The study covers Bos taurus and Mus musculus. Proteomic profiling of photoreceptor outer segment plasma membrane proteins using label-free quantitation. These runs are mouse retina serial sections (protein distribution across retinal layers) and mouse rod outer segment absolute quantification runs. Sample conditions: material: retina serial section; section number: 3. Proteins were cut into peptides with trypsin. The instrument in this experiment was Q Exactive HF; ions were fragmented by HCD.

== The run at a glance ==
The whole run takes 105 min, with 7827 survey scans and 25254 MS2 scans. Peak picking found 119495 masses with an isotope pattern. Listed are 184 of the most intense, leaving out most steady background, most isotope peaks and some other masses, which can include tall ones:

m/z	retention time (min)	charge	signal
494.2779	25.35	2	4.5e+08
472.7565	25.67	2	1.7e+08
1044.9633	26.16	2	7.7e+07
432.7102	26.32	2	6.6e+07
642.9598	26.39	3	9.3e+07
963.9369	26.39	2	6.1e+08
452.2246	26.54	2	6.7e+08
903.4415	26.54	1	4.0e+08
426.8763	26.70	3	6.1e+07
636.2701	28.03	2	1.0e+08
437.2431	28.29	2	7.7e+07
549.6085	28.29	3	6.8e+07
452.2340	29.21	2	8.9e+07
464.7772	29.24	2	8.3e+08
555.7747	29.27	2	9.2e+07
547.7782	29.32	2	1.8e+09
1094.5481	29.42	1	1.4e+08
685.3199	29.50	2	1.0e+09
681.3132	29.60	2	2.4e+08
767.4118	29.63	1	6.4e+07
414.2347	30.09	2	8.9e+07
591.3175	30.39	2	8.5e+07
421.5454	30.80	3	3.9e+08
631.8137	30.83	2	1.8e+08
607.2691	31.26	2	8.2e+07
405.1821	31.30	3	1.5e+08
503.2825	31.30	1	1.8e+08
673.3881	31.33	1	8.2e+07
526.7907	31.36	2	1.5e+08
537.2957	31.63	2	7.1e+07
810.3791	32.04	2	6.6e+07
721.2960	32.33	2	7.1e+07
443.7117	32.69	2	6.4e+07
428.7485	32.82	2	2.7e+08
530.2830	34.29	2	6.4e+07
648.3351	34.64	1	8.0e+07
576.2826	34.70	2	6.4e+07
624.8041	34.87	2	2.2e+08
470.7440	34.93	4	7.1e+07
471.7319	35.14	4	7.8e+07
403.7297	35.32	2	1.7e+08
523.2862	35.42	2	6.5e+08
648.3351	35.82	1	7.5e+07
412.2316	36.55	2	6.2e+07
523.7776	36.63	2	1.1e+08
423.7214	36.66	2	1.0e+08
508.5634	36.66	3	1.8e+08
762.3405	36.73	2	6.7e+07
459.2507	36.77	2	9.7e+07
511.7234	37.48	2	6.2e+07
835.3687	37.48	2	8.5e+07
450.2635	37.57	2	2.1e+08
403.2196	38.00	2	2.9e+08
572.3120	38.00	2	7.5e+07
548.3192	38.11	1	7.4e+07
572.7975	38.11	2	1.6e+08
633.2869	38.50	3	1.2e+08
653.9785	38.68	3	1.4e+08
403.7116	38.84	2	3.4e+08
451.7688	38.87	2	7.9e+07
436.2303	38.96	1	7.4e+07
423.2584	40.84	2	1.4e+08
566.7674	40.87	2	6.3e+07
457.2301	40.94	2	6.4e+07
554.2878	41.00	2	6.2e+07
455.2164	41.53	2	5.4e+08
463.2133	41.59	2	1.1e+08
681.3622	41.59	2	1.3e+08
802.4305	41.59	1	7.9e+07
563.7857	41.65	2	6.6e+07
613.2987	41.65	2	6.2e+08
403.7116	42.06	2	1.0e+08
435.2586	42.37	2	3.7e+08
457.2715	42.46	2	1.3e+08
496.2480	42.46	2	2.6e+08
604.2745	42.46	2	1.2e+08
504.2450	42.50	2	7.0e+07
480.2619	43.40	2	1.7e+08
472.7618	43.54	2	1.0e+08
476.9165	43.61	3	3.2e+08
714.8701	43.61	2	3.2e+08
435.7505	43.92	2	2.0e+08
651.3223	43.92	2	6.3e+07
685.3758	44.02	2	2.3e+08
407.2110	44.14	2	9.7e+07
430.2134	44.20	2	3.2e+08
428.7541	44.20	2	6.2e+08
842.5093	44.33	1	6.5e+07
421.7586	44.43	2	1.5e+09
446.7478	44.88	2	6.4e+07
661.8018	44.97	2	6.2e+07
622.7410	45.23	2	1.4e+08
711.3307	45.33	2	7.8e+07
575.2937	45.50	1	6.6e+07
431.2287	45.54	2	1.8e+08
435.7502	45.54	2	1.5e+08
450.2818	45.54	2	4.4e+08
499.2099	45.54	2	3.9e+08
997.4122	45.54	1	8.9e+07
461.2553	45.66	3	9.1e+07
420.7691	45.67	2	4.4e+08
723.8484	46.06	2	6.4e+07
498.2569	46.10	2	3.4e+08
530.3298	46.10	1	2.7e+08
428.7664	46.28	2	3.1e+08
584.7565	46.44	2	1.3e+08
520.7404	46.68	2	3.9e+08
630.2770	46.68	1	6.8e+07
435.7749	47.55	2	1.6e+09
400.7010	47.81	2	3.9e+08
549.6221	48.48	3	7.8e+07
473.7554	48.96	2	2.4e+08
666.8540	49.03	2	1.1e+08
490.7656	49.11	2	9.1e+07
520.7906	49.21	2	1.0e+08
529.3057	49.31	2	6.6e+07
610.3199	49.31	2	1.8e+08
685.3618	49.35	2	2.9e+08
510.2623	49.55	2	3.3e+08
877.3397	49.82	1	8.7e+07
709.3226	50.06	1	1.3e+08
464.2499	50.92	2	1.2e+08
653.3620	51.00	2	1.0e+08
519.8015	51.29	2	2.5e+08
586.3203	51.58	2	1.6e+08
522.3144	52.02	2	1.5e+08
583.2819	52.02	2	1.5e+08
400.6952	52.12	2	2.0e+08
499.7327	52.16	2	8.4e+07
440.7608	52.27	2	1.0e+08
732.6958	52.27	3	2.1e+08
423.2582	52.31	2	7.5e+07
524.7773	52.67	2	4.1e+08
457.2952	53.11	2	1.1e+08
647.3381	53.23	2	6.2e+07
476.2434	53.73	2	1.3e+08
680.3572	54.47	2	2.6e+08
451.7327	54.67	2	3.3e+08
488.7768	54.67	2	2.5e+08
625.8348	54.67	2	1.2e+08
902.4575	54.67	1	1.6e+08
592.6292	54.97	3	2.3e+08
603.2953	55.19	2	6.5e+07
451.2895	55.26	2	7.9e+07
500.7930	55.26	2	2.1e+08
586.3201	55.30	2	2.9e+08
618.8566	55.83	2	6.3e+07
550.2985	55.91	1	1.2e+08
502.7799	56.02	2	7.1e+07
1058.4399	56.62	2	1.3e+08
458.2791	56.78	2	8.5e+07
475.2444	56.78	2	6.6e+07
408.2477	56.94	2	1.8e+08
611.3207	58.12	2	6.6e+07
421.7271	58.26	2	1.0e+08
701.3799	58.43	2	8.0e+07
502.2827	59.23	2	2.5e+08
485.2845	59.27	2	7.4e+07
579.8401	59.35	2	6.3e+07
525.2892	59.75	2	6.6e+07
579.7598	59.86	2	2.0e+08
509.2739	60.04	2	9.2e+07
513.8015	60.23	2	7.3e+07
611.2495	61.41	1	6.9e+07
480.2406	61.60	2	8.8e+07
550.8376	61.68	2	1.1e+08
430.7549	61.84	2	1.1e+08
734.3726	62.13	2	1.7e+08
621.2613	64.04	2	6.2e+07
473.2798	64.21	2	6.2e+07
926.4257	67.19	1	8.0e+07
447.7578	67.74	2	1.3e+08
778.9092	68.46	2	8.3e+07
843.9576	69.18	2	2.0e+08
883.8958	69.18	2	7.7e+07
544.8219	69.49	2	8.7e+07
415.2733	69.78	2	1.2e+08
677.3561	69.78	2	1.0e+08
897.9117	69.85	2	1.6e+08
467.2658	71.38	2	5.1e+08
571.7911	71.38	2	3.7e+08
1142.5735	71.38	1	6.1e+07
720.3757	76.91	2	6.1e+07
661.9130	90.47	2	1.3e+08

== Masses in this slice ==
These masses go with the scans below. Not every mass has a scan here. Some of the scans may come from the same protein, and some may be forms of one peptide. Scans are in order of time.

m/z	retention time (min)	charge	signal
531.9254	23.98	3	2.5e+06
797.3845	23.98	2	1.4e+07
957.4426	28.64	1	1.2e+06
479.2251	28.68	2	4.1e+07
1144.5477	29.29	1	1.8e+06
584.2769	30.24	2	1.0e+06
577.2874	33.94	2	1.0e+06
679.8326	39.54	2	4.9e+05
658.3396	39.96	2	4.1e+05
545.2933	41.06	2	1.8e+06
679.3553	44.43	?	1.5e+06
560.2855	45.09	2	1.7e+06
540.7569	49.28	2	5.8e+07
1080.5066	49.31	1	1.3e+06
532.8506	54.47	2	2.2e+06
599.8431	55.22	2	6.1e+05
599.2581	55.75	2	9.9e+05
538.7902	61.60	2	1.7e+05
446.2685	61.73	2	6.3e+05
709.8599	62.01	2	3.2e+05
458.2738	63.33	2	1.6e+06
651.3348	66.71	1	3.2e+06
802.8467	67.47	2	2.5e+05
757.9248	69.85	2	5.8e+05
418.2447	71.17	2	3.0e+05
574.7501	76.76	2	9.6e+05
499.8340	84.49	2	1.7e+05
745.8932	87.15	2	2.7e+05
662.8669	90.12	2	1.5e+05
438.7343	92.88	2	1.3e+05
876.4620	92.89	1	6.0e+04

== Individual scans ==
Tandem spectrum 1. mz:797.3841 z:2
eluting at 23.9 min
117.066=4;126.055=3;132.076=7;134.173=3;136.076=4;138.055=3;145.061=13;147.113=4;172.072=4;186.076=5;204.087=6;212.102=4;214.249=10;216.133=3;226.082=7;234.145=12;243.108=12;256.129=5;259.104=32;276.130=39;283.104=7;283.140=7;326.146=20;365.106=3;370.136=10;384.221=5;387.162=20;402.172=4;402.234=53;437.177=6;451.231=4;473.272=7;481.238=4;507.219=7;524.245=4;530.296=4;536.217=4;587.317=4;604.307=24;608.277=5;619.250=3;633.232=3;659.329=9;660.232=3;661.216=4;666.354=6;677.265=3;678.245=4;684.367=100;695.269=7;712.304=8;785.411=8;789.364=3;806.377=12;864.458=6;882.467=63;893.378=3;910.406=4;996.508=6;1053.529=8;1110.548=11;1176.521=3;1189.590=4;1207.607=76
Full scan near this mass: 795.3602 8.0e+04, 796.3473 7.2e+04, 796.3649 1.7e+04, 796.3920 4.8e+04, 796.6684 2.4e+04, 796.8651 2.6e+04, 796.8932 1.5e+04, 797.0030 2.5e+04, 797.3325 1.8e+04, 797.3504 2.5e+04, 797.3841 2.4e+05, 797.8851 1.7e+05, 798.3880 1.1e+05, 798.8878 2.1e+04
Peak assignments:
- y(1)+ +K, 147.113
- y(2)+ +S, 234.145
- y(4)+ +PA, 402.234
- y(5)+ +A, 473.272
- y(6)+ +G, 530.296
- y(7)+ +G, 587.317
- y(8)+ +P, 684.367
- y(9)+ +T, 785.411
- y(10)+ +P, 882.467
- y(11)+ +N, 996.508
- y(12)+ +G, 1053.529
- y(13)+ +G, 1110.548
- y(14)+ +P, 1207.607
- y(14)++, 604.307
- b(2)+ +SG, 145.061
- b(3)+ +N, 259.104
- b(4)+ +Q, 387.162
- b(8)+, 712.304
- b(10)+ +PT, 910.406
- y(2)-H2O+, 216.133
- y(4)-H2O+, 384.221
- y(8)-H2O+, 666.354
- y(10)-H2O+, 864.458
- y(14)-H2O+, 1189.590
- y(15)-H2O++, 659.329
- b(4)-NH3+, 370.136
- b(8)-NH3+, 695.269
- b(10)-NH3+, 893.378
- a(2)+, 117.066
- int(GN), 172.072
- int(NP), 212.102
- int(NQ), 243.108
- int(TPG), 256.129
- int(QPG), 283.140
- int(PGGN), 326.146
- int(PGGAPA), 451.231
- int(PTPGGA), 481.238
- int(PGGNPT), 524.245
Putative peptide: SGNQPGGNPTPGGAPASK
Confidence in the match: very high

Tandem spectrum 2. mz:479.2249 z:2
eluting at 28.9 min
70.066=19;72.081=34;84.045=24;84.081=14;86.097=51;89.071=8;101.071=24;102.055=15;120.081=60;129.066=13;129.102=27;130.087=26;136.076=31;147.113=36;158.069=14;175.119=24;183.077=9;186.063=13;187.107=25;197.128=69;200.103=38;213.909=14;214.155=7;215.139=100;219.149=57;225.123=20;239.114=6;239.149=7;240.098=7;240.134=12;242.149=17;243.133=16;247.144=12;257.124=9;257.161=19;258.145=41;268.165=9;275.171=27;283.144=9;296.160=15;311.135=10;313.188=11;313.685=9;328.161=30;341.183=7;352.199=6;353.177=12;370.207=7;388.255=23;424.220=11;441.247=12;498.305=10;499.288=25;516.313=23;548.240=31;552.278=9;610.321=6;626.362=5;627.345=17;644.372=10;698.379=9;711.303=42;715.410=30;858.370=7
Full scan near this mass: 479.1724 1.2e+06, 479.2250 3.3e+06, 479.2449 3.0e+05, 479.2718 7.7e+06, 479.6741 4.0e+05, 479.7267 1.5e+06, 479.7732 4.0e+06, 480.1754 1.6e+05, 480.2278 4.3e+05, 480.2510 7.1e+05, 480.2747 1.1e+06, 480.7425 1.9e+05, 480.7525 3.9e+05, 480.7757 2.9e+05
Peak assignments:
- y(1)+ +R, 175.119
- y(5)+, 548.240
- y(6)+ +Y, 711.303
- y(7)+ +F, 858.370
- b(2)+ +VF, 247.144
- a(2)+, 219.149
- immonium V, 72.081
- immonium F, 120.081
- immonium Y, 136.076
Putative peptide: VFYGNSDR
Confidence in the match: very high

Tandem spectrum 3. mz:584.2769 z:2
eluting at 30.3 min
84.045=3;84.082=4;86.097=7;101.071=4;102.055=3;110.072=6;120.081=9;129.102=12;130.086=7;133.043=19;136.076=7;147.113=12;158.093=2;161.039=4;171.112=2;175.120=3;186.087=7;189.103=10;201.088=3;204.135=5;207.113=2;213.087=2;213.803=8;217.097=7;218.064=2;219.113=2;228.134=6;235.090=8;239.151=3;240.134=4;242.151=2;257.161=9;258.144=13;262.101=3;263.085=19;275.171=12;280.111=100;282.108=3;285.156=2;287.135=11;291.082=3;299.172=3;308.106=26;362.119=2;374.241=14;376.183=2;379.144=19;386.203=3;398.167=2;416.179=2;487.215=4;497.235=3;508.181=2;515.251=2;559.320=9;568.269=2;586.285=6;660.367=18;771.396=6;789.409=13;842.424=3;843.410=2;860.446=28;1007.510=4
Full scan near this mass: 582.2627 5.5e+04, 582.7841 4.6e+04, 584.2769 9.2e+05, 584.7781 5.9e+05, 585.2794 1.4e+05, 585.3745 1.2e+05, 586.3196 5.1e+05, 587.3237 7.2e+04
Peak assignments:
- y(1)+ +K, 147.113
- y(2)+ +Q, 275.171
- y(3)+ +V, 374.241
- y(5)+ +GQ, 559.320
- y(6)+ +T, 660.367
- y(7)+ +E, 789.409
- y(8)+ +A, 860.446
- y(9)+ +F, 1007.510
- b(2)+ +C(cam)F, 308.106
- b(3)+ +A, 379.144
- b(4)+ +E, 508.181
- y(1)-H2O+, 129.102
- y(1)-NH3+, 130.086
- y(2)-H2O+, 257.161
- y(2)-NH3+, 258.144
- y(7)-H2O+, 771.396
- y(7)-H2O++, 386.203
- a(1)+, 133.043
- a(2)+, 280.111
- int(GQ-CO), 158.093
- int(GQ), 186.087
- int(AE), 201.088
- int(FA), 219.113
- int(QV), 228.134
- int(GQV), 285.156
- int(TGQ), 287.135
- int(ETGQ), 416.179
- immonium E-H2O, 84.045
- immonium K-NH3, 84.082
- immonium Q, 101.071
- immonium E, 102.055
- immonium F, 120.081
Putative peptide: C(cam)FAETGQVQK
Confidence in the match: very high

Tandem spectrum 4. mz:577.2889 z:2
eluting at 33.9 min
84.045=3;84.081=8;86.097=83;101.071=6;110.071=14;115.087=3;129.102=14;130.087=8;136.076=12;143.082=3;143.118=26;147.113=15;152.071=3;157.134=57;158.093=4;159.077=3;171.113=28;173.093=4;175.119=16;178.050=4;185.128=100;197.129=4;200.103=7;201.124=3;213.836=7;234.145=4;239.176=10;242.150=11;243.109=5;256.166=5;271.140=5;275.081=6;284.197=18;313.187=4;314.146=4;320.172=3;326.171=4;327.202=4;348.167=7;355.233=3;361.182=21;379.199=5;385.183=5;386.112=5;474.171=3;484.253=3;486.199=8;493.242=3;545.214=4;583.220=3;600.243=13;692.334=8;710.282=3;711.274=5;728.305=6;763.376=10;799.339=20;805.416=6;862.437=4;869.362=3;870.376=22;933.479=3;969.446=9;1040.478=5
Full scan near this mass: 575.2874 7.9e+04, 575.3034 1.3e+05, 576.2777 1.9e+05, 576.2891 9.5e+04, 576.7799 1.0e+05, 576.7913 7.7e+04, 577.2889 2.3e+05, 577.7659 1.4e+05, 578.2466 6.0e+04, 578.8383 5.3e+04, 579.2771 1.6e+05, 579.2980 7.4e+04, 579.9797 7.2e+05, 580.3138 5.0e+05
Peak assignments: none
Putative peptide: unassigned

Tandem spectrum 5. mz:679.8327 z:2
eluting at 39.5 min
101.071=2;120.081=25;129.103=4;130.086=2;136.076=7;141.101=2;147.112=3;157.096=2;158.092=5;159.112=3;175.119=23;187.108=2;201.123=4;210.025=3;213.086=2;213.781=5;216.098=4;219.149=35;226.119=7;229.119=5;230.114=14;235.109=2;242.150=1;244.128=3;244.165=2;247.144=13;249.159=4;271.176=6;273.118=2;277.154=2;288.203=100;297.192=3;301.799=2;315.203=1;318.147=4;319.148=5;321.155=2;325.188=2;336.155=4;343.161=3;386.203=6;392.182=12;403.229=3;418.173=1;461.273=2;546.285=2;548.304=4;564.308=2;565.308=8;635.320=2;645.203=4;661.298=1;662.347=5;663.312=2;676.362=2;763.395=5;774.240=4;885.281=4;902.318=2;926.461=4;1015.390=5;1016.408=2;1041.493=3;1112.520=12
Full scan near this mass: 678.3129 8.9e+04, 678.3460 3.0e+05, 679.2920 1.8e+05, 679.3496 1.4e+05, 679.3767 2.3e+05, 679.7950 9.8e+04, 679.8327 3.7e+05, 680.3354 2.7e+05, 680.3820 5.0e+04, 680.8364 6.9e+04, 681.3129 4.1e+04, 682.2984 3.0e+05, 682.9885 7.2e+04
Peak assignments:
- y(1)+ +K, 147.112
- y(4)+ +NTV, 461.273
- y(5)+ +S, 548.304
- y(6)+ +Q, 676.362
- y(7)+ +S, 763.395
- y(8)+ +Y, 926.461
- y(9)+ +D, 1041.493
- y(10)+ +A, 1112.520
- b(2)+ +FV, 247.144
- y(1)-H2O+, 129.103
- y(1)-NH3+, 130.086
- a(2)+, 219.149
- immonium Q, 101.071
- immonium F, 120.081
- immonium Y, 136.076
Putative peptide: FVADYSQSNTVK
Confidence in the match: very high

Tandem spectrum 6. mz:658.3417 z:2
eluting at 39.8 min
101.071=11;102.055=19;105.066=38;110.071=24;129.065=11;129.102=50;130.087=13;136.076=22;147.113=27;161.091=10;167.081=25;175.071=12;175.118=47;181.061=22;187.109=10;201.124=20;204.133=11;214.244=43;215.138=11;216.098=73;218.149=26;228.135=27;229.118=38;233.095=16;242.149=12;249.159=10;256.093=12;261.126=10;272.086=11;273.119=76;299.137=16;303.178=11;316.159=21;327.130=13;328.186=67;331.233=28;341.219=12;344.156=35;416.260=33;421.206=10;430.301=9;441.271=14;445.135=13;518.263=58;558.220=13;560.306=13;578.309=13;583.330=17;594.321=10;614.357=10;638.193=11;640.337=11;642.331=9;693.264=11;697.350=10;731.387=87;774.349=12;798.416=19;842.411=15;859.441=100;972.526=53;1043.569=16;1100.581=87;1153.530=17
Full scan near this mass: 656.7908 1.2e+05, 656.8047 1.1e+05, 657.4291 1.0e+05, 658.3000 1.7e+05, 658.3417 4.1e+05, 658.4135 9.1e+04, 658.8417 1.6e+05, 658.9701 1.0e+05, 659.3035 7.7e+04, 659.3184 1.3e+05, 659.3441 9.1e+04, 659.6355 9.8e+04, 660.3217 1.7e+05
Peak assignments:
- y(2)+ +AA, 161.091
- y(4)+ +PY, 421.206
- y(5)+ +P, 518.263
- y(7)+ +GR, 731.387
- y(8)+ +Q, 859.441
- y(9)+ +I, 972.526
- y(10)+ +A, 1043.569
- y(11)+ +G, 1100.581
- b(2)+ +SQ, 216.098
- b(3)+ +G, 273.119
- b(4)+ +A, 344.156
- b(7)+ +IQG, 642.331
- b(8)+ +R, 798.416
- b(11)++ +PPY, 578.309
- y(8)-NH3+, 842.411
- b(3)-NH3+, 256.093
- b(4)-NH3+, 327.130
- a(4)+, 316.159
- int(GA), 129.065
- int(IQ), 242.149
- int(PY), 261.126
- immonium Q, 101.071
- immonium Y, 136.076
Putative peptide: SQGAIQGRPPYAA
Confidence in the match: very high

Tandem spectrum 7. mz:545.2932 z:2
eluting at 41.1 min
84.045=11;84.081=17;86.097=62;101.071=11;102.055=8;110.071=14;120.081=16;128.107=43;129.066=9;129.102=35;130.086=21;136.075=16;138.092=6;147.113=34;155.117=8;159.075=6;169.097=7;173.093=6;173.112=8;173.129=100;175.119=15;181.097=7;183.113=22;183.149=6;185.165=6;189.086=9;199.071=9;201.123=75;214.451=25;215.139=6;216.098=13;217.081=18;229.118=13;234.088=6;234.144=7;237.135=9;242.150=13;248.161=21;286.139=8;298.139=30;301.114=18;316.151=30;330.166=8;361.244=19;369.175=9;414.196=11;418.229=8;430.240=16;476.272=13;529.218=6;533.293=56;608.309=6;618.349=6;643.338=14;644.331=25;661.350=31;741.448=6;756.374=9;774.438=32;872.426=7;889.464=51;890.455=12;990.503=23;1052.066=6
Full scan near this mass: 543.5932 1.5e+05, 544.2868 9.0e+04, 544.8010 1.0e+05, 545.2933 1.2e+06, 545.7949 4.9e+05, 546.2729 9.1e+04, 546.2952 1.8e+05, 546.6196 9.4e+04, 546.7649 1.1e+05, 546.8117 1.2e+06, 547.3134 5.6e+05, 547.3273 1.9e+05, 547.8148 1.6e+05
Peak assignments:
- y(1)+ +K, 147.113
- y(2)+ +T, 248.161
- y(3)+ +L, 361.244
- y(4)+ +D, 476.272
- y(5)+ +G, 533.293
- y(6)+ +Q, 661.350
- y(7)+ +L, 774.438
- y(8)+ +D, 889.464
- y(9)+ +T, 990.503
- b(2)+ +VT, 201.123
- b(3)+ +D, 316.151
- y(1)-H2O+, 129.102
- y(1)-NH3+, 130.086
- y(6)-H2O+, 643.338
- y(6)-NH3+, 644.331
- b(2)-H2O+, 183.113
- b(3)-H2O+, 298.139
- a(2)+, 173.129
- int(TD-CO), 189.086
- int(TD-H2O), 199.071
- int(LT), 215.139
- int(TD), 217.081
- int(DL), 229.118
- int(LQ), 242.150
- int(GDL), 286.139
- int(QGD), 301.114
- int(TDL), 330.166
- int(DLQG), 414.196
- immonium Q-NH3, 84.045
- immonium K-NH3, 84.081
- immonium L/I, 86.097
- immonium Q, 101.071
Putative peptide: VTDLQGDLTK
Confidence in the match: very high

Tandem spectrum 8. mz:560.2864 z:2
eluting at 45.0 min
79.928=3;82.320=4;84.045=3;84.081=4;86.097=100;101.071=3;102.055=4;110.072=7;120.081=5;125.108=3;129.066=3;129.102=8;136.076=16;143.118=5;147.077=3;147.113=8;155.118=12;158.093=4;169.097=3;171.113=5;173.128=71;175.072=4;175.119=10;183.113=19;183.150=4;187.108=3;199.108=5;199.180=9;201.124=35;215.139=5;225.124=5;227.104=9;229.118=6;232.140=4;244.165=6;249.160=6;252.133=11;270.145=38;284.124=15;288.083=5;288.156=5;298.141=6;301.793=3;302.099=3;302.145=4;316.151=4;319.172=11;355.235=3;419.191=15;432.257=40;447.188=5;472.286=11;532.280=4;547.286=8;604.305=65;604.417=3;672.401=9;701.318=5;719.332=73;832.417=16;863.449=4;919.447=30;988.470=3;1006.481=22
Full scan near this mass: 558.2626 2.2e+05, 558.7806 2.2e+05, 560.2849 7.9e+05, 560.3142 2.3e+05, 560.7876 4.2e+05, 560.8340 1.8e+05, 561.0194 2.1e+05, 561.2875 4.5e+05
Peak assignments:
- y(1)+ +R, 175.119
- y(2)+ +G, 232.140
- y(3)+ +S, 319.172
- y(4)+ +L, 432.257
- y(5)+ +D, 547.286
- y(6)+ +G, 604.305
- y(7)+ +D, 719.332
- y(8)+ +L, 832.417
- y(9)+ +S, 919.447
- y(10)+ +S, 1006.481
- b(2)+ +LS, 201.124
- b(3)+ +S, 288.156
- y(1)-NH3+, 158.093
- y(3)-NH3+, 302.145
- y(7)-H2O+, 701.318
- y(10)-H2O+, 988.470
- b(2)-H2O+, 183.113
- b(3)-H2O+, 270.145
- a(2)+, 173.128
- int(SS-CO), 147.077
- int(SS), 175.072
- int(LD), 229.118
- int(DGD), 288.083
- int(SLD-H2O), 298.141
- int(SLD), 316.151
- immonium L/I, 86.097
Putative peptide: LSSLDGDLSGR
Confidence in the match: very high

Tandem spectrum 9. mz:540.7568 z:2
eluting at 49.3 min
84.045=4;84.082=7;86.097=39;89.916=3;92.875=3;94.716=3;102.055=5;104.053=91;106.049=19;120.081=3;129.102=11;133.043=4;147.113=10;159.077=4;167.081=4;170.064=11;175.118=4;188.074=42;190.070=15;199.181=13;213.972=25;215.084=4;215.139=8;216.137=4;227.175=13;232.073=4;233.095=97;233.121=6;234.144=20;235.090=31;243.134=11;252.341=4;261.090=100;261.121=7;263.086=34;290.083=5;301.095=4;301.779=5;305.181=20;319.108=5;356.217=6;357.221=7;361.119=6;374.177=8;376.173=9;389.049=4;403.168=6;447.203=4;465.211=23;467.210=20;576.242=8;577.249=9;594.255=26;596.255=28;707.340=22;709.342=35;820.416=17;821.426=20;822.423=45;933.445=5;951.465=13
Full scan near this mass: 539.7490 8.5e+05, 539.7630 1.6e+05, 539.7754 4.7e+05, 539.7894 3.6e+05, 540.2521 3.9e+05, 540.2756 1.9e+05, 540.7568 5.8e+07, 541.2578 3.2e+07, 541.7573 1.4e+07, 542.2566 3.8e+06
Peak assignments:
- y(1)+ +K, 147.113
- y(2)+ +S, 234.144
- y(3)+ +A, 305.181
- y(4)+ +C(cam), 465.211
- y(5)+ +E, 594.255
- y(6)+ +L, 707.340
- y(7)+ +L, 820.416
- b(2)+ +ME, 261.090
- b(3)+ +L, 374.177
- y(1)-H2O+, 129.102
- y(2)-H2O+, 216.137
- y(4)-H2O+, 447.203
- y(5)-H2O+, 576.242
- a(2)+, 233.095
- int(AS), 159.077
- int(LL-CO), 199.181
- int(EL-CO), 215.139
- int(LL), 227.175
- int(C(cam)A), 232.073
- int(EL), 243.134
- int(C(cam)AS-H2O), 301.095
- int(C(cam)AS), 319.108
- int(ELL), 356.217
- int(EC(cam)A), 361.119
- immonium E-H2O, 84.045
- immonium K-NH3, 84.082
- immonium L/I, 86.097
- immonium E, 102.055
- immonium M, 104.053
- immonium C(cam), 133.043
Putative peptide: MELLEC(cam)ASK
Confidence in the match: very high

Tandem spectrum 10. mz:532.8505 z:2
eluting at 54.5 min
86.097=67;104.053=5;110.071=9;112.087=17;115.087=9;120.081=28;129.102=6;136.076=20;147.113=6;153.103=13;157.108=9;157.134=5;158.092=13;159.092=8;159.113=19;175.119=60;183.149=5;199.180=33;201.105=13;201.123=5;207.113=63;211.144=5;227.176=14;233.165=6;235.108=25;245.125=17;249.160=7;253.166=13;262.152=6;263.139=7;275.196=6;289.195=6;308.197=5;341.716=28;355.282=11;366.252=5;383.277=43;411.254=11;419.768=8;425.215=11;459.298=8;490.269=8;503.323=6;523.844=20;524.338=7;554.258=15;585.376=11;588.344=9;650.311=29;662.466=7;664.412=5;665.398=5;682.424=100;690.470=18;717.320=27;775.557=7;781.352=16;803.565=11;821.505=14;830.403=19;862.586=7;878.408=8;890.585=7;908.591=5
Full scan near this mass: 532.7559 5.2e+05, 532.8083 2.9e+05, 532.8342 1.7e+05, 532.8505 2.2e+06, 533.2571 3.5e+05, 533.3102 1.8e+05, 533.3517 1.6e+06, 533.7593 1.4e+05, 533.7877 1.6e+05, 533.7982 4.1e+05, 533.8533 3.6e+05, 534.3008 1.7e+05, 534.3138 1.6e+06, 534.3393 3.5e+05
Peak assignments:
- y(1)+ +R, 175.119
- y(2)+ +S, 262.152
- y(5)+ +PII, 585.376
- y(6)+ +P, 682.424
- y(6)++, 341.716
- y(7)++ +R, 419.768
- b(2)+ +LL, 227.176
- b(3)+ +R, 383.277
- b(5)++ +PP, 289.195
- b(6)+ +I, 690.470
- b(8)+ +IS, 890.585
- y(1)-H2O+, 157.108
- y(1)-NH3+, 158.092
- y(2)-NH3+, 245.125
- y(6)-H2O+, 664.412
- y(6)-NH3+, 665.398
- y(7)-NH3+, 821.505
- y(7)-NH3++, 411.254
- b(3)-NH3+, 366.252
- a(2)+, 199.180
- a(3)+, 355.282
- a(8)+, 862.586
- precursor-H2O++, 523.844
- precursor-NH3++, 524.338
- int(PI-CO), 183.149
- int(IS), 201.123
- int(PI), 211.144
- int(PPI), 308.197
- immonium L/I, 86.097
- immonium R-NH3, 112.087
Putative peptide: LLRPPIISR
Confidence in the match: very high

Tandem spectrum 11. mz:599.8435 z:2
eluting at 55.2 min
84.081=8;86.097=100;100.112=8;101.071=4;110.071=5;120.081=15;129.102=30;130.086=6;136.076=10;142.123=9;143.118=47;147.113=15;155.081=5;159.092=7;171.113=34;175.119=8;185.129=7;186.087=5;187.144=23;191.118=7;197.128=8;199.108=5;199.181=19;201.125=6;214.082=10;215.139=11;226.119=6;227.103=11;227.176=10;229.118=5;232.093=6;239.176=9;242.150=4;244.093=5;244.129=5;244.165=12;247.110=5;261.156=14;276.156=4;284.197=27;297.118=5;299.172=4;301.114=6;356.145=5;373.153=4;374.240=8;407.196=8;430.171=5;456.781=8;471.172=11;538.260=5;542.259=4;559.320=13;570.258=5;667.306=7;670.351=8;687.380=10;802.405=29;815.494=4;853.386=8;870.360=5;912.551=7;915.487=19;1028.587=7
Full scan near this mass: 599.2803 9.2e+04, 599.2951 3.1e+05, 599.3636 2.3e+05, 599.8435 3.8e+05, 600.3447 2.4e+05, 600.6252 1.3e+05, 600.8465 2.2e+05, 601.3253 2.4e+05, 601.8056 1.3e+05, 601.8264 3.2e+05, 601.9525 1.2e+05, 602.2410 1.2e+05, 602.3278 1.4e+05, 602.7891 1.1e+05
Peak assignments:
- y(1)+ +K, 147.113
- y(2)+ +N, 261.156
- y(3)+ +L, 374.240
- y(5)+ +GQ, 559.320
- y(6)+ +Q, 687.380
- y(7)+ +D, 802.405
- y(8)+ +L, 915.487
- b(2)+ +GI, 171.113
- b(3)+ +L, 284.197
- y(1)-H2O+, 129.102
- y(1)-NH3+, 130.086
- y(2)-NH3+, 244.129
- y(6)-NH3+, 670.351
- a(2)+, 143.118
- int(QG), 186.087
- int(IL-CO), 199.181
- int(LD-CO), 201.125
- int(IL), 227.176
- int(LD), 229.118
- int(QL), 242.150
- int(DQ), 244.093
- int(GQL), 299.172
- int(DQG), 301.114
- immonium K-NH3, 84.081
- immonium L/I, 86.097
- immonium Q, 101.071
Putative peptide: GILLDQGQLNK
Confidence in the match: very high

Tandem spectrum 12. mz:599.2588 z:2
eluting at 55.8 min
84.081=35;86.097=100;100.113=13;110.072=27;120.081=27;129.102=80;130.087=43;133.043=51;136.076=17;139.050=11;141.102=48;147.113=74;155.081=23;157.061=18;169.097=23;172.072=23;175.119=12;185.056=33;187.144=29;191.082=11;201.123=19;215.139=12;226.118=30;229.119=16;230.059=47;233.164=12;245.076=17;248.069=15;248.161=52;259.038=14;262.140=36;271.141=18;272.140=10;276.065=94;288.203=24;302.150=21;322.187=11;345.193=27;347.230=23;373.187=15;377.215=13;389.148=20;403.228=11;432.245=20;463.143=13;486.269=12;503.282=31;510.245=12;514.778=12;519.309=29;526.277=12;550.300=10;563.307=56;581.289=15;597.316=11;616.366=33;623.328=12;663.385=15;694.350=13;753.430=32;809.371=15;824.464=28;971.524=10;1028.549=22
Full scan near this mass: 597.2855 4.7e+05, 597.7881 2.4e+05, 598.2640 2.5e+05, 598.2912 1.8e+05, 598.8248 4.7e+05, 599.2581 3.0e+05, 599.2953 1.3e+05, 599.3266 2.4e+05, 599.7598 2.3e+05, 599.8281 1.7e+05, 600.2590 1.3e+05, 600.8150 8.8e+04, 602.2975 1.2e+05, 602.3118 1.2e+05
Peak assignments:
- y(1)+ +K, 147.113
- y(2)+ +T, 248.161
- y(3)+ +V, 347.230
- y(6)+ +DEW(diox), 809.371
- b(2)+ +C(cam)D, 276.065
- b(3)+ +I, 389.148
- y(1)-H2O+, 129.102
- y(1)-NH3+, 130.087
- a(1)+, 133.043
- a(2)+, 248.069
- int(DEW(diox)), 463.143
- immonium K-NH3, 84.081
- immonium L/I, 86.097
Putative peptide: C(cam)DIDEW(diox)VTK
Confidence in the match: high

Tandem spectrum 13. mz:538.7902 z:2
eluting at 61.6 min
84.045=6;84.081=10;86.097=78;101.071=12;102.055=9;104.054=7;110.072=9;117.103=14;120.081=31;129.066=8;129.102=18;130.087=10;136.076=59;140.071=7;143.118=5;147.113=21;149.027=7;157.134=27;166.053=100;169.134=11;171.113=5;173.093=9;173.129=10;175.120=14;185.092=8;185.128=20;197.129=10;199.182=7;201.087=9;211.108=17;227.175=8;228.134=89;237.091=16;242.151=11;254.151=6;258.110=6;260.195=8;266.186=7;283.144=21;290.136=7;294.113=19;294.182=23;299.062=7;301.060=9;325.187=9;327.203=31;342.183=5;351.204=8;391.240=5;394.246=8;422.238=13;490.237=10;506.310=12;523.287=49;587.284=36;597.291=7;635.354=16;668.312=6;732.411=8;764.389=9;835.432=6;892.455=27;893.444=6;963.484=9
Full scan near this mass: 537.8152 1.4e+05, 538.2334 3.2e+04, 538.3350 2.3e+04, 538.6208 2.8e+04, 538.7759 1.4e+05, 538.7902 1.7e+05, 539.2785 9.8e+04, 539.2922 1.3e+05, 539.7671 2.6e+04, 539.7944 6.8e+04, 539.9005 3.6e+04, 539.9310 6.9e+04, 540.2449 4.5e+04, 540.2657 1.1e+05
Peak assignments:
- y(1)+ +R, 175.120
- y(4)+ +LFA, 506.310
- y(5)+ +E, 635.354
- y(6)+ +E, 764.389
- y(7)+ +A, 835.432
- y(8)+ +G, 892.455
- y(9)+ +A, 963.484
- b(2)+ +LA, 185.128
- b(3)+ +G, 242.151
- a(2)+, 157.134
- int(GAE), 258.110
- immonium E-H2O, 84.045
- immonium L/I, 86.097
- immonium E, 102.055
- immonium F, 120.081
Putative peptide: LAGAEELFAR
Confidence in the match: high

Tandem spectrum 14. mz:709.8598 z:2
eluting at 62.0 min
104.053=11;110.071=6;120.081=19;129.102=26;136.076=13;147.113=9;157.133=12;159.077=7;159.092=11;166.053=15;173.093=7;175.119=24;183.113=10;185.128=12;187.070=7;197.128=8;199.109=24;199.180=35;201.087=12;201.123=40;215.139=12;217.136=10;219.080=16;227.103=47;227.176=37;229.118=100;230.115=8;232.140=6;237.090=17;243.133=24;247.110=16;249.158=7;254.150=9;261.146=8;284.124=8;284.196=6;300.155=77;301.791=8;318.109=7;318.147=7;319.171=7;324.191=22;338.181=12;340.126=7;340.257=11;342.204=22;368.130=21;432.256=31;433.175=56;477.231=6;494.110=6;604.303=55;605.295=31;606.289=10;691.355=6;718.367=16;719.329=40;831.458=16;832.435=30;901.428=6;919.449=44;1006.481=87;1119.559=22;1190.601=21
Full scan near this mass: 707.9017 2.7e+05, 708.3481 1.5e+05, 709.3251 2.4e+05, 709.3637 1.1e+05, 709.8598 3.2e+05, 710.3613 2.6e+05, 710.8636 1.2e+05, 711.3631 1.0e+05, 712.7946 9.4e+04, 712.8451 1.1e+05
Compared with scan 8, the neutral mass is about 299.15 Da heavier. The peaks in common include that scan's y(1)+, y(2)+, y(3)+, y(4)+, y(6)+, y(7)+, y(9)+ and y(10)+.
Peak assignments:
- y(1)+ +R, 175.119
- y(2)+ +G, 232.140
- y(3)+ +S, 319.171
- y(4)+ +L, 432.256
- y(6)+ +GD, 604.303
- y(7)+ +D, 719.329
- y(9)+ +SL, 919.449
- y(10)+ +S, 1006.481
- y(11)+ +L, 1119.559
- y(12)+ +A, 1190.601
- b(2)+ +VE, 229.118
- b(3)+ +A, 300.155
- y(9)-H2O+, 901.428
- a(2)+, 201.123
- int(AL-CO), 157.133
- int(EA-CO), 173.093
- int(AL), 185.128
- int(EA), 201.087
Putative peptide: VEALSSLDGDLSGR
Confidence in the match: very high

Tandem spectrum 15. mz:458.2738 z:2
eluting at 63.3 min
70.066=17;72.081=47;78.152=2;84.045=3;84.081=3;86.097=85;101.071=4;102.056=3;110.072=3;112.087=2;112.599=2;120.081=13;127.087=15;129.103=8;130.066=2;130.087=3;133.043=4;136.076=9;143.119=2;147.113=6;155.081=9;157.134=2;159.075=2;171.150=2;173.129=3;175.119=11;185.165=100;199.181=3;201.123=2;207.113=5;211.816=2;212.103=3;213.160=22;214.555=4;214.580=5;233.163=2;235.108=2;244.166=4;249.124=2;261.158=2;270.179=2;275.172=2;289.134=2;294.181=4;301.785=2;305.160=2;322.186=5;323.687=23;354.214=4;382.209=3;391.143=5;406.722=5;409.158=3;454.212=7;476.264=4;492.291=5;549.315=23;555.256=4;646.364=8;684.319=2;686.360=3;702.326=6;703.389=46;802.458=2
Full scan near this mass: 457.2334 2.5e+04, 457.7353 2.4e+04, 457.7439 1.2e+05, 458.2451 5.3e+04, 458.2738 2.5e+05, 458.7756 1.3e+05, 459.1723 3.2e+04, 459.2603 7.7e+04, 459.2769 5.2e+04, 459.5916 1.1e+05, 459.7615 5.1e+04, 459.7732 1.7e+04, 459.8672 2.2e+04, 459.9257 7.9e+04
Peak assignments:
- y(1)+ +R, 175.119
- y(2)+ +F, 322.186
- y(4)+ +GI, 492.291
- y(5)+ +G, 549.315
- y(6)+ +P, 646.364
- y(6)++, 323.687
- y(7)+ +G, 703.389
- y(8)+ +V, 802.458
- b(2)+ +LV, 213.160
- b(3)+ +G, 270.179
- y(2)-NH3+, 305.160
- y(7)-NH3+, 686.360
- a(2)+, 185.165
- int(GP-CO), 127.087
- int(GP), 155.081
- int(GPG), 212.103
- int(IF-CO), 233.163
- int(IF), 261.158
- immonium P, 70.066
- immonium V, 72.081
- immonium L/I, 86.097
- immonium R-NH3, 112.087
- immonium F, 120.081
Putative peptide: LVGPGGIFR
Confidence in the match: very high

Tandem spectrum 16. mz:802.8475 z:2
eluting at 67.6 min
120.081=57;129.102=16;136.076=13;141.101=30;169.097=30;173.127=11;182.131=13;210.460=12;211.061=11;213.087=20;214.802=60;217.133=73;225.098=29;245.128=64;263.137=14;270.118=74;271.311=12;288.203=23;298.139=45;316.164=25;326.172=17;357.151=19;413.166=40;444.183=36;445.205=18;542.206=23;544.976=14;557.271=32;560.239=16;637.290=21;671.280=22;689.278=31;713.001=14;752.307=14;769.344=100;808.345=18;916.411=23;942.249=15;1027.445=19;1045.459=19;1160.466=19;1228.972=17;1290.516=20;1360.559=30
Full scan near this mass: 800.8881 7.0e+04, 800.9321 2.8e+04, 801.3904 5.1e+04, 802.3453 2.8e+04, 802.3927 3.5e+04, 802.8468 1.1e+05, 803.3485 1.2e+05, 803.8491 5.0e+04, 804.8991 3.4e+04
Peak assignments:
- y(2)+ +HN, 270.118
- y(3)+ +S, 357.151
- y(4)+ +S, 444.183
- y(5)+ +L, 557.271
- y(7)+ +PD, 769.344
- y(8)+ +F, 916.411
- y(9)+ +E, 1045.459
- y(10)+ +D, 1160.466
- y(12)+ +AE, 1360.559
- b(2)+ +FP, 245.128
- b(3)+ +A, 316.164
- b(4)+ +E, 445.205
- b(5)+ +D, 560.239
- b(6)+ +E, 689.278
- y(7)-NH3+, 752.307
- y(9)-H2O+, 1027.445
- a(2)+, 217.133
- int(PA-CO), 141.101
- int(PA), 169.097
- int(PD), 213.087
- int(SH), 225.098
- int(PAE), 298.139
- int(PDL), 326.172
- int(PAED), 413.166
- int(PAEDE), 542.206
- int(PDLSSH), 637.290
- immonium F, 120.081
Putative peptide: FPAEDEFPDLSSHN
Confidence in the match: very high

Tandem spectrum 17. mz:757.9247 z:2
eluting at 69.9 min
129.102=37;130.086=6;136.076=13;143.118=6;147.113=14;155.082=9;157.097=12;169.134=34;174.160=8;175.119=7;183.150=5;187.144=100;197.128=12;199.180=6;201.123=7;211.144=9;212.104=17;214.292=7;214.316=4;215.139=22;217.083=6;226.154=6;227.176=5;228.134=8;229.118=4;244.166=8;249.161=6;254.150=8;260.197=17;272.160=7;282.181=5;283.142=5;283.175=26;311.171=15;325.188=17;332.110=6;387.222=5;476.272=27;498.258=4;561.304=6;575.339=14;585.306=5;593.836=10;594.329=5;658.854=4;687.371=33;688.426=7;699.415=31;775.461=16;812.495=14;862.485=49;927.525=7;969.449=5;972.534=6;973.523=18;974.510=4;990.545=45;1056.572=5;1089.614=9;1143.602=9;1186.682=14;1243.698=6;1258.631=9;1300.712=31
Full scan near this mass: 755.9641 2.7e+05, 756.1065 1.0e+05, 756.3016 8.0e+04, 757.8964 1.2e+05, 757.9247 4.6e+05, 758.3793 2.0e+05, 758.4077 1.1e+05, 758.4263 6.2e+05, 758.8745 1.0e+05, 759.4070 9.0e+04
Peak assignments:
- y(1)+ +K, 147.113
- y(2)+ +L, 260.197
- y(4)+ +SE, 476.272
- y(5)+ +V, 575.339
- y(6)+ +L, 688.426
- y(7)+ +S, 775.461
- y(8)+ +S, 862.485
- y(9)+ +Q, 990.545
- y(10)+ +V, 1089.614
- y(11)++ +P, 593.836
- y(12)+ +G, 1243.698
- y(13)+ +G, 1300.712
- b(2)+ +TL, 215.139
- b(3)+ +G, 272.160
- y(1)-H2O+, 129.102
- y(1)-NH3+, 130.086
- y(9)-H2O+, 972.534
- y(9)-NH3+, 973.523
- b(2)-H2O+, 197.128
- b(3)-H2O+, 254.150
- b(4)-H2O+, 311.171
- a(2)+, 187.144
- a(3)+, 244.166
- int(GP), 155.082
- int(SL), 201.123
- int(GGP), 212.104
- int(SE), 217.083
- int(VQ), 228.134
- int(PVQ), 325.188
- int(SSLV), 387.222
Putative peptide: TLGGPVQSSLVSELK
Confidence in the match: very high

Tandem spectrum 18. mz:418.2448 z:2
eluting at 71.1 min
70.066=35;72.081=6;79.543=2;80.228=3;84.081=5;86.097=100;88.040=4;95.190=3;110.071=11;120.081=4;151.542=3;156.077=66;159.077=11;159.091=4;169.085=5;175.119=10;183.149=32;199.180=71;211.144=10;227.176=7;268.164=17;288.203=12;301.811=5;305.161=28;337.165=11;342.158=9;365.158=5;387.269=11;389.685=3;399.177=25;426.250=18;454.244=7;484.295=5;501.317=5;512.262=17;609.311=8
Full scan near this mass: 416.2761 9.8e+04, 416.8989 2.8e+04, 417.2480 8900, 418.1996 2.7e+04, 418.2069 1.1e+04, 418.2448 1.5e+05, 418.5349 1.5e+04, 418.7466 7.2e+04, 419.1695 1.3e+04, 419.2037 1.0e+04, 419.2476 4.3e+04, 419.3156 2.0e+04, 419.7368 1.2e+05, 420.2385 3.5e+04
Peak assignments:
- y(1)+ +H, 156.077
- y(2)+ +W, 342.158
- y(3)+ +G, 399.177
- y(4)+ +L, 512.262
- y(5)+ +P, 609.311
- y(5)++, 305.161
- b(2)+ +LI, 227.176
- a(2)+, 199.180
- int(IP-CO), 183.149
- int(IP), 211.144
- int(PLG), 268.164
- int(PLGW), 454.244
- immonium P, 70.066
- immonium L/I, 86.097
- immonium H, 110.071
- immonium W, 159.091
Putative peptide: LIPLGWH
Confidence in the match: very high

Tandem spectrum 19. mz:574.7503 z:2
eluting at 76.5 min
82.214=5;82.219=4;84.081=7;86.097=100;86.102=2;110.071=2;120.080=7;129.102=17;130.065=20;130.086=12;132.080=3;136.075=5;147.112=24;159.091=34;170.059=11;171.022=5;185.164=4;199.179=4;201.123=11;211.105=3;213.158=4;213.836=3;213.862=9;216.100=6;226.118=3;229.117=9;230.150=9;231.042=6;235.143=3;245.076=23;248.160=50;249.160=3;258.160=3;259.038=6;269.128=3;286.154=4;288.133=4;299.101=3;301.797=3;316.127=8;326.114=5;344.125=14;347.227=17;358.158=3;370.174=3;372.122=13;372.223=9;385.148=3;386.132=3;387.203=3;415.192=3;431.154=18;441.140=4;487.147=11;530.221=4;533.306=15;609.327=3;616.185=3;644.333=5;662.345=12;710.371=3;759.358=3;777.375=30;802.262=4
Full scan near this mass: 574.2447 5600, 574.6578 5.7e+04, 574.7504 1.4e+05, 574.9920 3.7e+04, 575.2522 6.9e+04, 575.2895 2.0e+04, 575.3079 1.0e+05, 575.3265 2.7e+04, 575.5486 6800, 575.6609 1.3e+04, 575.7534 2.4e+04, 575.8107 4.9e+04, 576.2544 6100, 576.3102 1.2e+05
Compared with scan 12, this peptide measures about 49.02 Da lighter. Recurring here: scan 12's y(1)+, y(2)+ and y(3)+.
Peak assignments:
- y(1)+ +K, 147.112
- y(2)+ +T, 248.160
- y(3)+ +V, 347.227
- y(4)+ +W, 533.306
- y(5)+ +E, 662.345
- y(6)+ +D, 777.375
- b(2)+ +C(pyrocam)D, 259.038
- b(3)+ +I, 372.122
- b(4)+ +D, 487.147
- b(5)+ +E, 616.185
- b(6)+ +W, 802.262
- y(1)-H2O+, 129.102
- y(1)-NH3+, 130.086
- y(2)-H2O+, 230.150
- y(5)-H2O+, 644.333
- y(6)-H2O+, 759.358
- a(2)+, 231.042
- a(3)+, 344.125
- int(VT), 201.123
- int(DI), 229.117
- int(DE), 245.076
- int(WV-CO), 258.160
- int(WV), 286.154
- int(EW-CO), 288.133
- int(EW), 316.127
- int(IDE), 358.158
- int(WVT), 387.203
- int(DEW), 431.154
- int(DEWV), 530.221
- immonium K-NH3, 84.081
- immonium L/I, 86.097
- immonium W, 159.091
Putative peptide: C(pyrocam)DIDEWVTK
Confidence in the match: moderate

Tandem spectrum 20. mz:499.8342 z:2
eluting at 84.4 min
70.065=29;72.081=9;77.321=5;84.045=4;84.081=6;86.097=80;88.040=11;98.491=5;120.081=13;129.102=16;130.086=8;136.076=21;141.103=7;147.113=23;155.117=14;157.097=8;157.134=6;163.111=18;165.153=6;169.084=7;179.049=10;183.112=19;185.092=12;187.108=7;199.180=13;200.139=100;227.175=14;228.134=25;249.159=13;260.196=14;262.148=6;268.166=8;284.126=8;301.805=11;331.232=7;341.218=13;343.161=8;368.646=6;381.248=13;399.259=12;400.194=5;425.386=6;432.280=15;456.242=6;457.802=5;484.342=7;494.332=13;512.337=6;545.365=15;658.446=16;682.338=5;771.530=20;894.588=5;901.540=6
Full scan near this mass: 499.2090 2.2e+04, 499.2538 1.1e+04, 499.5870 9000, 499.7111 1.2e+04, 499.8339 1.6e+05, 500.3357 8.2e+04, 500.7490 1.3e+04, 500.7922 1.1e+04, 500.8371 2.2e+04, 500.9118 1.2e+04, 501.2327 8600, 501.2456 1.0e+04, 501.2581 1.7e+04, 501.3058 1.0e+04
Peak assignments:
- y(1)+ +K, 147.113
- y(2)+ +I, 260.196
- y(3)+ +A, 331.232
- y(4)+ +T, 432.280
- y(5)+ +L, 545.365
- y(6)+ +I, 658.446
- y(7)+ +L, 771.530
- b(2)+ +NL, 228.134
- b(3)+ +L, 341.218
- y(1)-H2O+, 129.102
- y(1)-NH3+, 130.086
- a(2)+, 200.139
- int(LL-CO), 199.180
- int(LL), 227.175
- int(ILTA), 399.259
- immonium K-NH3, 84.081
- immonium L/I, 86.097
Putative peptide: NLLILTAIK
Confidence in the match: very high

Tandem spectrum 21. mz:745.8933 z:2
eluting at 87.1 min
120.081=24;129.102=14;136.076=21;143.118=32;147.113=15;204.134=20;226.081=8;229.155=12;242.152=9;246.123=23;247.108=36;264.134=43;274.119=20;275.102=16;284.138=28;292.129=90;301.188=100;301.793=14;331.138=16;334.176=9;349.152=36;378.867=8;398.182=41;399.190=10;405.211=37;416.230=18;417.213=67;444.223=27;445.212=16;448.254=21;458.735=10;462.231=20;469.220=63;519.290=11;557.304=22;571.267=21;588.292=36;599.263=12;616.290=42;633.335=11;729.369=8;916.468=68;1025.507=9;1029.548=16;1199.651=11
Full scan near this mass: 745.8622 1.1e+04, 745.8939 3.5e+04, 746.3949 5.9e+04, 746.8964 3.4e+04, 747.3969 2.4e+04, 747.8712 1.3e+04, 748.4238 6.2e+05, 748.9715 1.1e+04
Peak assignments:
- y(1)+ +K, 147.113
- y(2)+ +G, 204.134
- y(3)+ +P, 301.188
- y(4)+ +F, 448.254
- y(5)+ +A, 519.290
- y(6)+ +N, 633.335
- y(8)+ +PW, 916.468
- y(8)++, 458.735
- y(9)+ +I, 1029.548
- y(11)+ +GI, 1199.651
- b(2)+ +QY, 292.129
- b(3)+ +G, 349.152
- b(4)+ +I, 462.231
- y(1)-H2O+, 129.102
- b(2)-H2O+, 274.119
- b(2)-NH3+, 275.102
- b(3)-H2O+, 331.138
- b(4)-H2O+, 444.223
- b(4)-NH3+, 445.212
- b(5)-H2O+, 557.304
- b(9)-H2O+, 1025.507
- a(2)+, 264.134
- int(PW), 284.138
- int(YGI), 334.176
- int(PWN), 398.182
- int(PWNA), 469.220
- int(PWNAF), 616.290
- immonium F, 120.081
- immonium Y, 136.076
Putative peptide: QYGIIPWNAFPGK
Confidence in the match: very high

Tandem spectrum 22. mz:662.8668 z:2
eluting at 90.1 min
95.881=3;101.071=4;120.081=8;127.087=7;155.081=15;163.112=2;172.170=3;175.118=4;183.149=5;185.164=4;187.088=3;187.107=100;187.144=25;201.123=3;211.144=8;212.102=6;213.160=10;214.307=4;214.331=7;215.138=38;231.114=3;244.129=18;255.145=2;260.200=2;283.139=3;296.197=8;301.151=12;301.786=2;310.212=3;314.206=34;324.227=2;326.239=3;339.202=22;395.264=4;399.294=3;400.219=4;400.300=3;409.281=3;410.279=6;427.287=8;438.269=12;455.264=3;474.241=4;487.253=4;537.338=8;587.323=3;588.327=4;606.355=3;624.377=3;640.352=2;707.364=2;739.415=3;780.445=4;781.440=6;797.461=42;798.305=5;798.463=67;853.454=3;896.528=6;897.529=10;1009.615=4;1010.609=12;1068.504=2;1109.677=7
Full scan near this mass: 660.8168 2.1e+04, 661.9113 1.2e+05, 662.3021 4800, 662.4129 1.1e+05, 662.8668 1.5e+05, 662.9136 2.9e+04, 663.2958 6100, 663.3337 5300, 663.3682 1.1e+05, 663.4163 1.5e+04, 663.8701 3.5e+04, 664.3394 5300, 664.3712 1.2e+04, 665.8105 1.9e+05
Peak assignments:
- y(2)+ +PA, 187.107
- y(3)+ +G, 244.129
- y(4)+ +G, 301.151
- y(5)+ +V, 400.219
- y(6)+ +S, 487.253
- b(2)+ +GP, 155.081
- b(6)+, 640.352
- b(7)+ +V, 739.415
- y(4)-H2O+, 283.139
- a(2)+, 127.087
- int(GGP), 212.102
- int(PLQ), 339.202
- int(PLQV), 438.269
- int(PFPL), 455.264
- int(PLQVV), 537.338
- immonium Q, 101.071
- immonium F, 120.081
Putative peptide: GPFPLQVVSVGGPA
Confidence in the match: very high

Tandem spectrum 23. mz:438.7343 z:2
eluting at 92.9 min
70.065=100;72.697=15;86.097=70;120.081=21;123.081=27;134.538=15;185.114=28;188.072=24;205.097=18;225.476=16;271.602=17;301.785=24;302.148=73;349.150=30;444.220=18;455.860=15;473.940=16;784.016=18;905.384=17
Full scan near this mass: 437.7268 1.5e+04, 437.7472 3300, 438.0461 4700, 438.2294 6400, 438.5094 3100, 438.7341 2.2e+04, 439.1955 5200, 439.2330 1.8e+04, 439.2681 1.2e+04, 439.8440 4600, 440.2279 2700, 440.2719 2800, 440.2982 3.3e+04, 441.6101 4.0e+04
Peak assignments:
- y(1)+ +W, 205.097
- y(2)+ +P, 302.148
- b(3)+ +QYG, 349.150
- b(4)-H2O+, 444.220
- immonium P, 70.065
- immonium L/I, 86.097
Putative peptide: QYGIIPW
Confidence in the match: high

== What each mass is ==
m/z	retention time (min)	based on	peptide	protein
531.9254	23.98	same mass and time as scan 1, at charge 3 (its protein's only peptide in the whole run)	SGNQPGGNPTPGGAPASK	Pde6a (rests on one peptide)
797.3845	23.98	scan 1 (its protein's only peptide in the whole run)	SGNQPGGNPTPGGAPASK	Pde6a (rests on one peptide)
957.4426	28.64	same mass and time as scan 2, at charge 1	VFYGNSDR	Rs1
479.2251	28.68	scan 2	VFYGNSDR	Rs1
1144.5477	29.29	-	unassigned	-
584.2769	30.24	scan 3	C(cam)FAETGQVQK	Cltc
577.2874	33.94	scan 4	unassigned	-
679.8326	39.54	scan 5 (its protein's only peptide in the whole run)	FVADYSQSNTVK	Slc25a44 (rests on one peptide)
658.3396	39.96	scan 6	SQGAIQGRPPYAA	FAM120A
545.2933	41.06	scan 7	VTDLQGDLTK	Wdr47
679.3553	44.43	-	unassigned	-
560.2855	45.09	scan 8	LSSLDGDLSGR	Ckb
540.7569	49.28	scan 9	MELLEC(cam)ASK	Rs1
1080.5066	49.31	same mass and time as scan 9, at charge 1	MELLEC(cam)ASK	Rs1
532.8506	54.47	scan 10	LLRPPIISR	Rs1
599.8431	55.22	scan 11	GILLDQGQLNK	Cltc
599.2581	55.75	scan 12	C(cam)DIDEW(diox)VTK	Rs1
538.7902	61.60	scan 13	LAGAEELFAR	Cltc
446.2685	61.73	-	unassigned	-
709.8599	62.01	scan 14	VEALSSLDGDLSGR	Ckb
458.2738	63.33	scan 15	LVGPGGIFR	Cdhr1
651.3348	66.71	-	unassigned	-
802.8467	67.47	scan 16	FPAEDEFPDLSSHN	Ckb
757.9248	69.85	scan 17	TLGGPVQSSLVSELK	Cdhr1
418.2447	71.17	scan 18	LIPLGWH	Rs1
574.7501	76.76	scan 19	C(pyrocam)DIDEWVTK (uncertain)	Rs1, if the peptide is right
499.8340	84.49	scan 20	NLLILTAIK	Cltc
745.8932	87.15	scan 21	QYGIIPWNAFPGK	Gpm6b
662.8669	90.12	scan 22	GPFPLQVVSVGGPA	FAM120A
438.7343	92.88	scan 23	QYGIIPW	Gpm6b
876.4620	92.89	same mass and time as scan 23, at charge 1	QYGIIPW	Gpm6b

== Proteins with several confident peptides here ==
- Scans 2, 9, 10, 12 and 18: 5 peptides of Retinoschisin (Rs1, Q9Z1L4). These scans cover residues 142-150, 175-182, 189-197, 201-207 and 214-222 of its 224 residues. Scan 19 may belong here too.
- Scans 3, 11, 13 and 20: 4 peptides of Clathrin heavy chain 1 (Cltc, Q68FD5). These scans cover residues 357-366, 419-429, 491-500 and 1026-1034 of its 1675 residues.
- Scans 6 and 22: 2 peptides of Constitutive coactivator of PPAR-gamma-like protein 1 (FAM120A, Q6A0A9). These scans cover residues 966-979 and 1008-1020 of its 1112 residues.
- Scans 8, 14 and 16: 3 peptides of Creatine kinase B-type (Ckb, Q04447). These scans cover residues 14-27 and 159-172 of its 381 residues.
- Scans 15 and 17: 2 peptides of Cadherin-related family member 1 (Cdhr1, Q8VHP6). These scans cover residues 400-408 and 831-845 of its 859 residues.
- Scans 21 and 23: 2 peptides of Neuronal membrane glycoprotein M6-b (Gpm6b, P35803). These scans cover residues 231-243 of its 328 residues.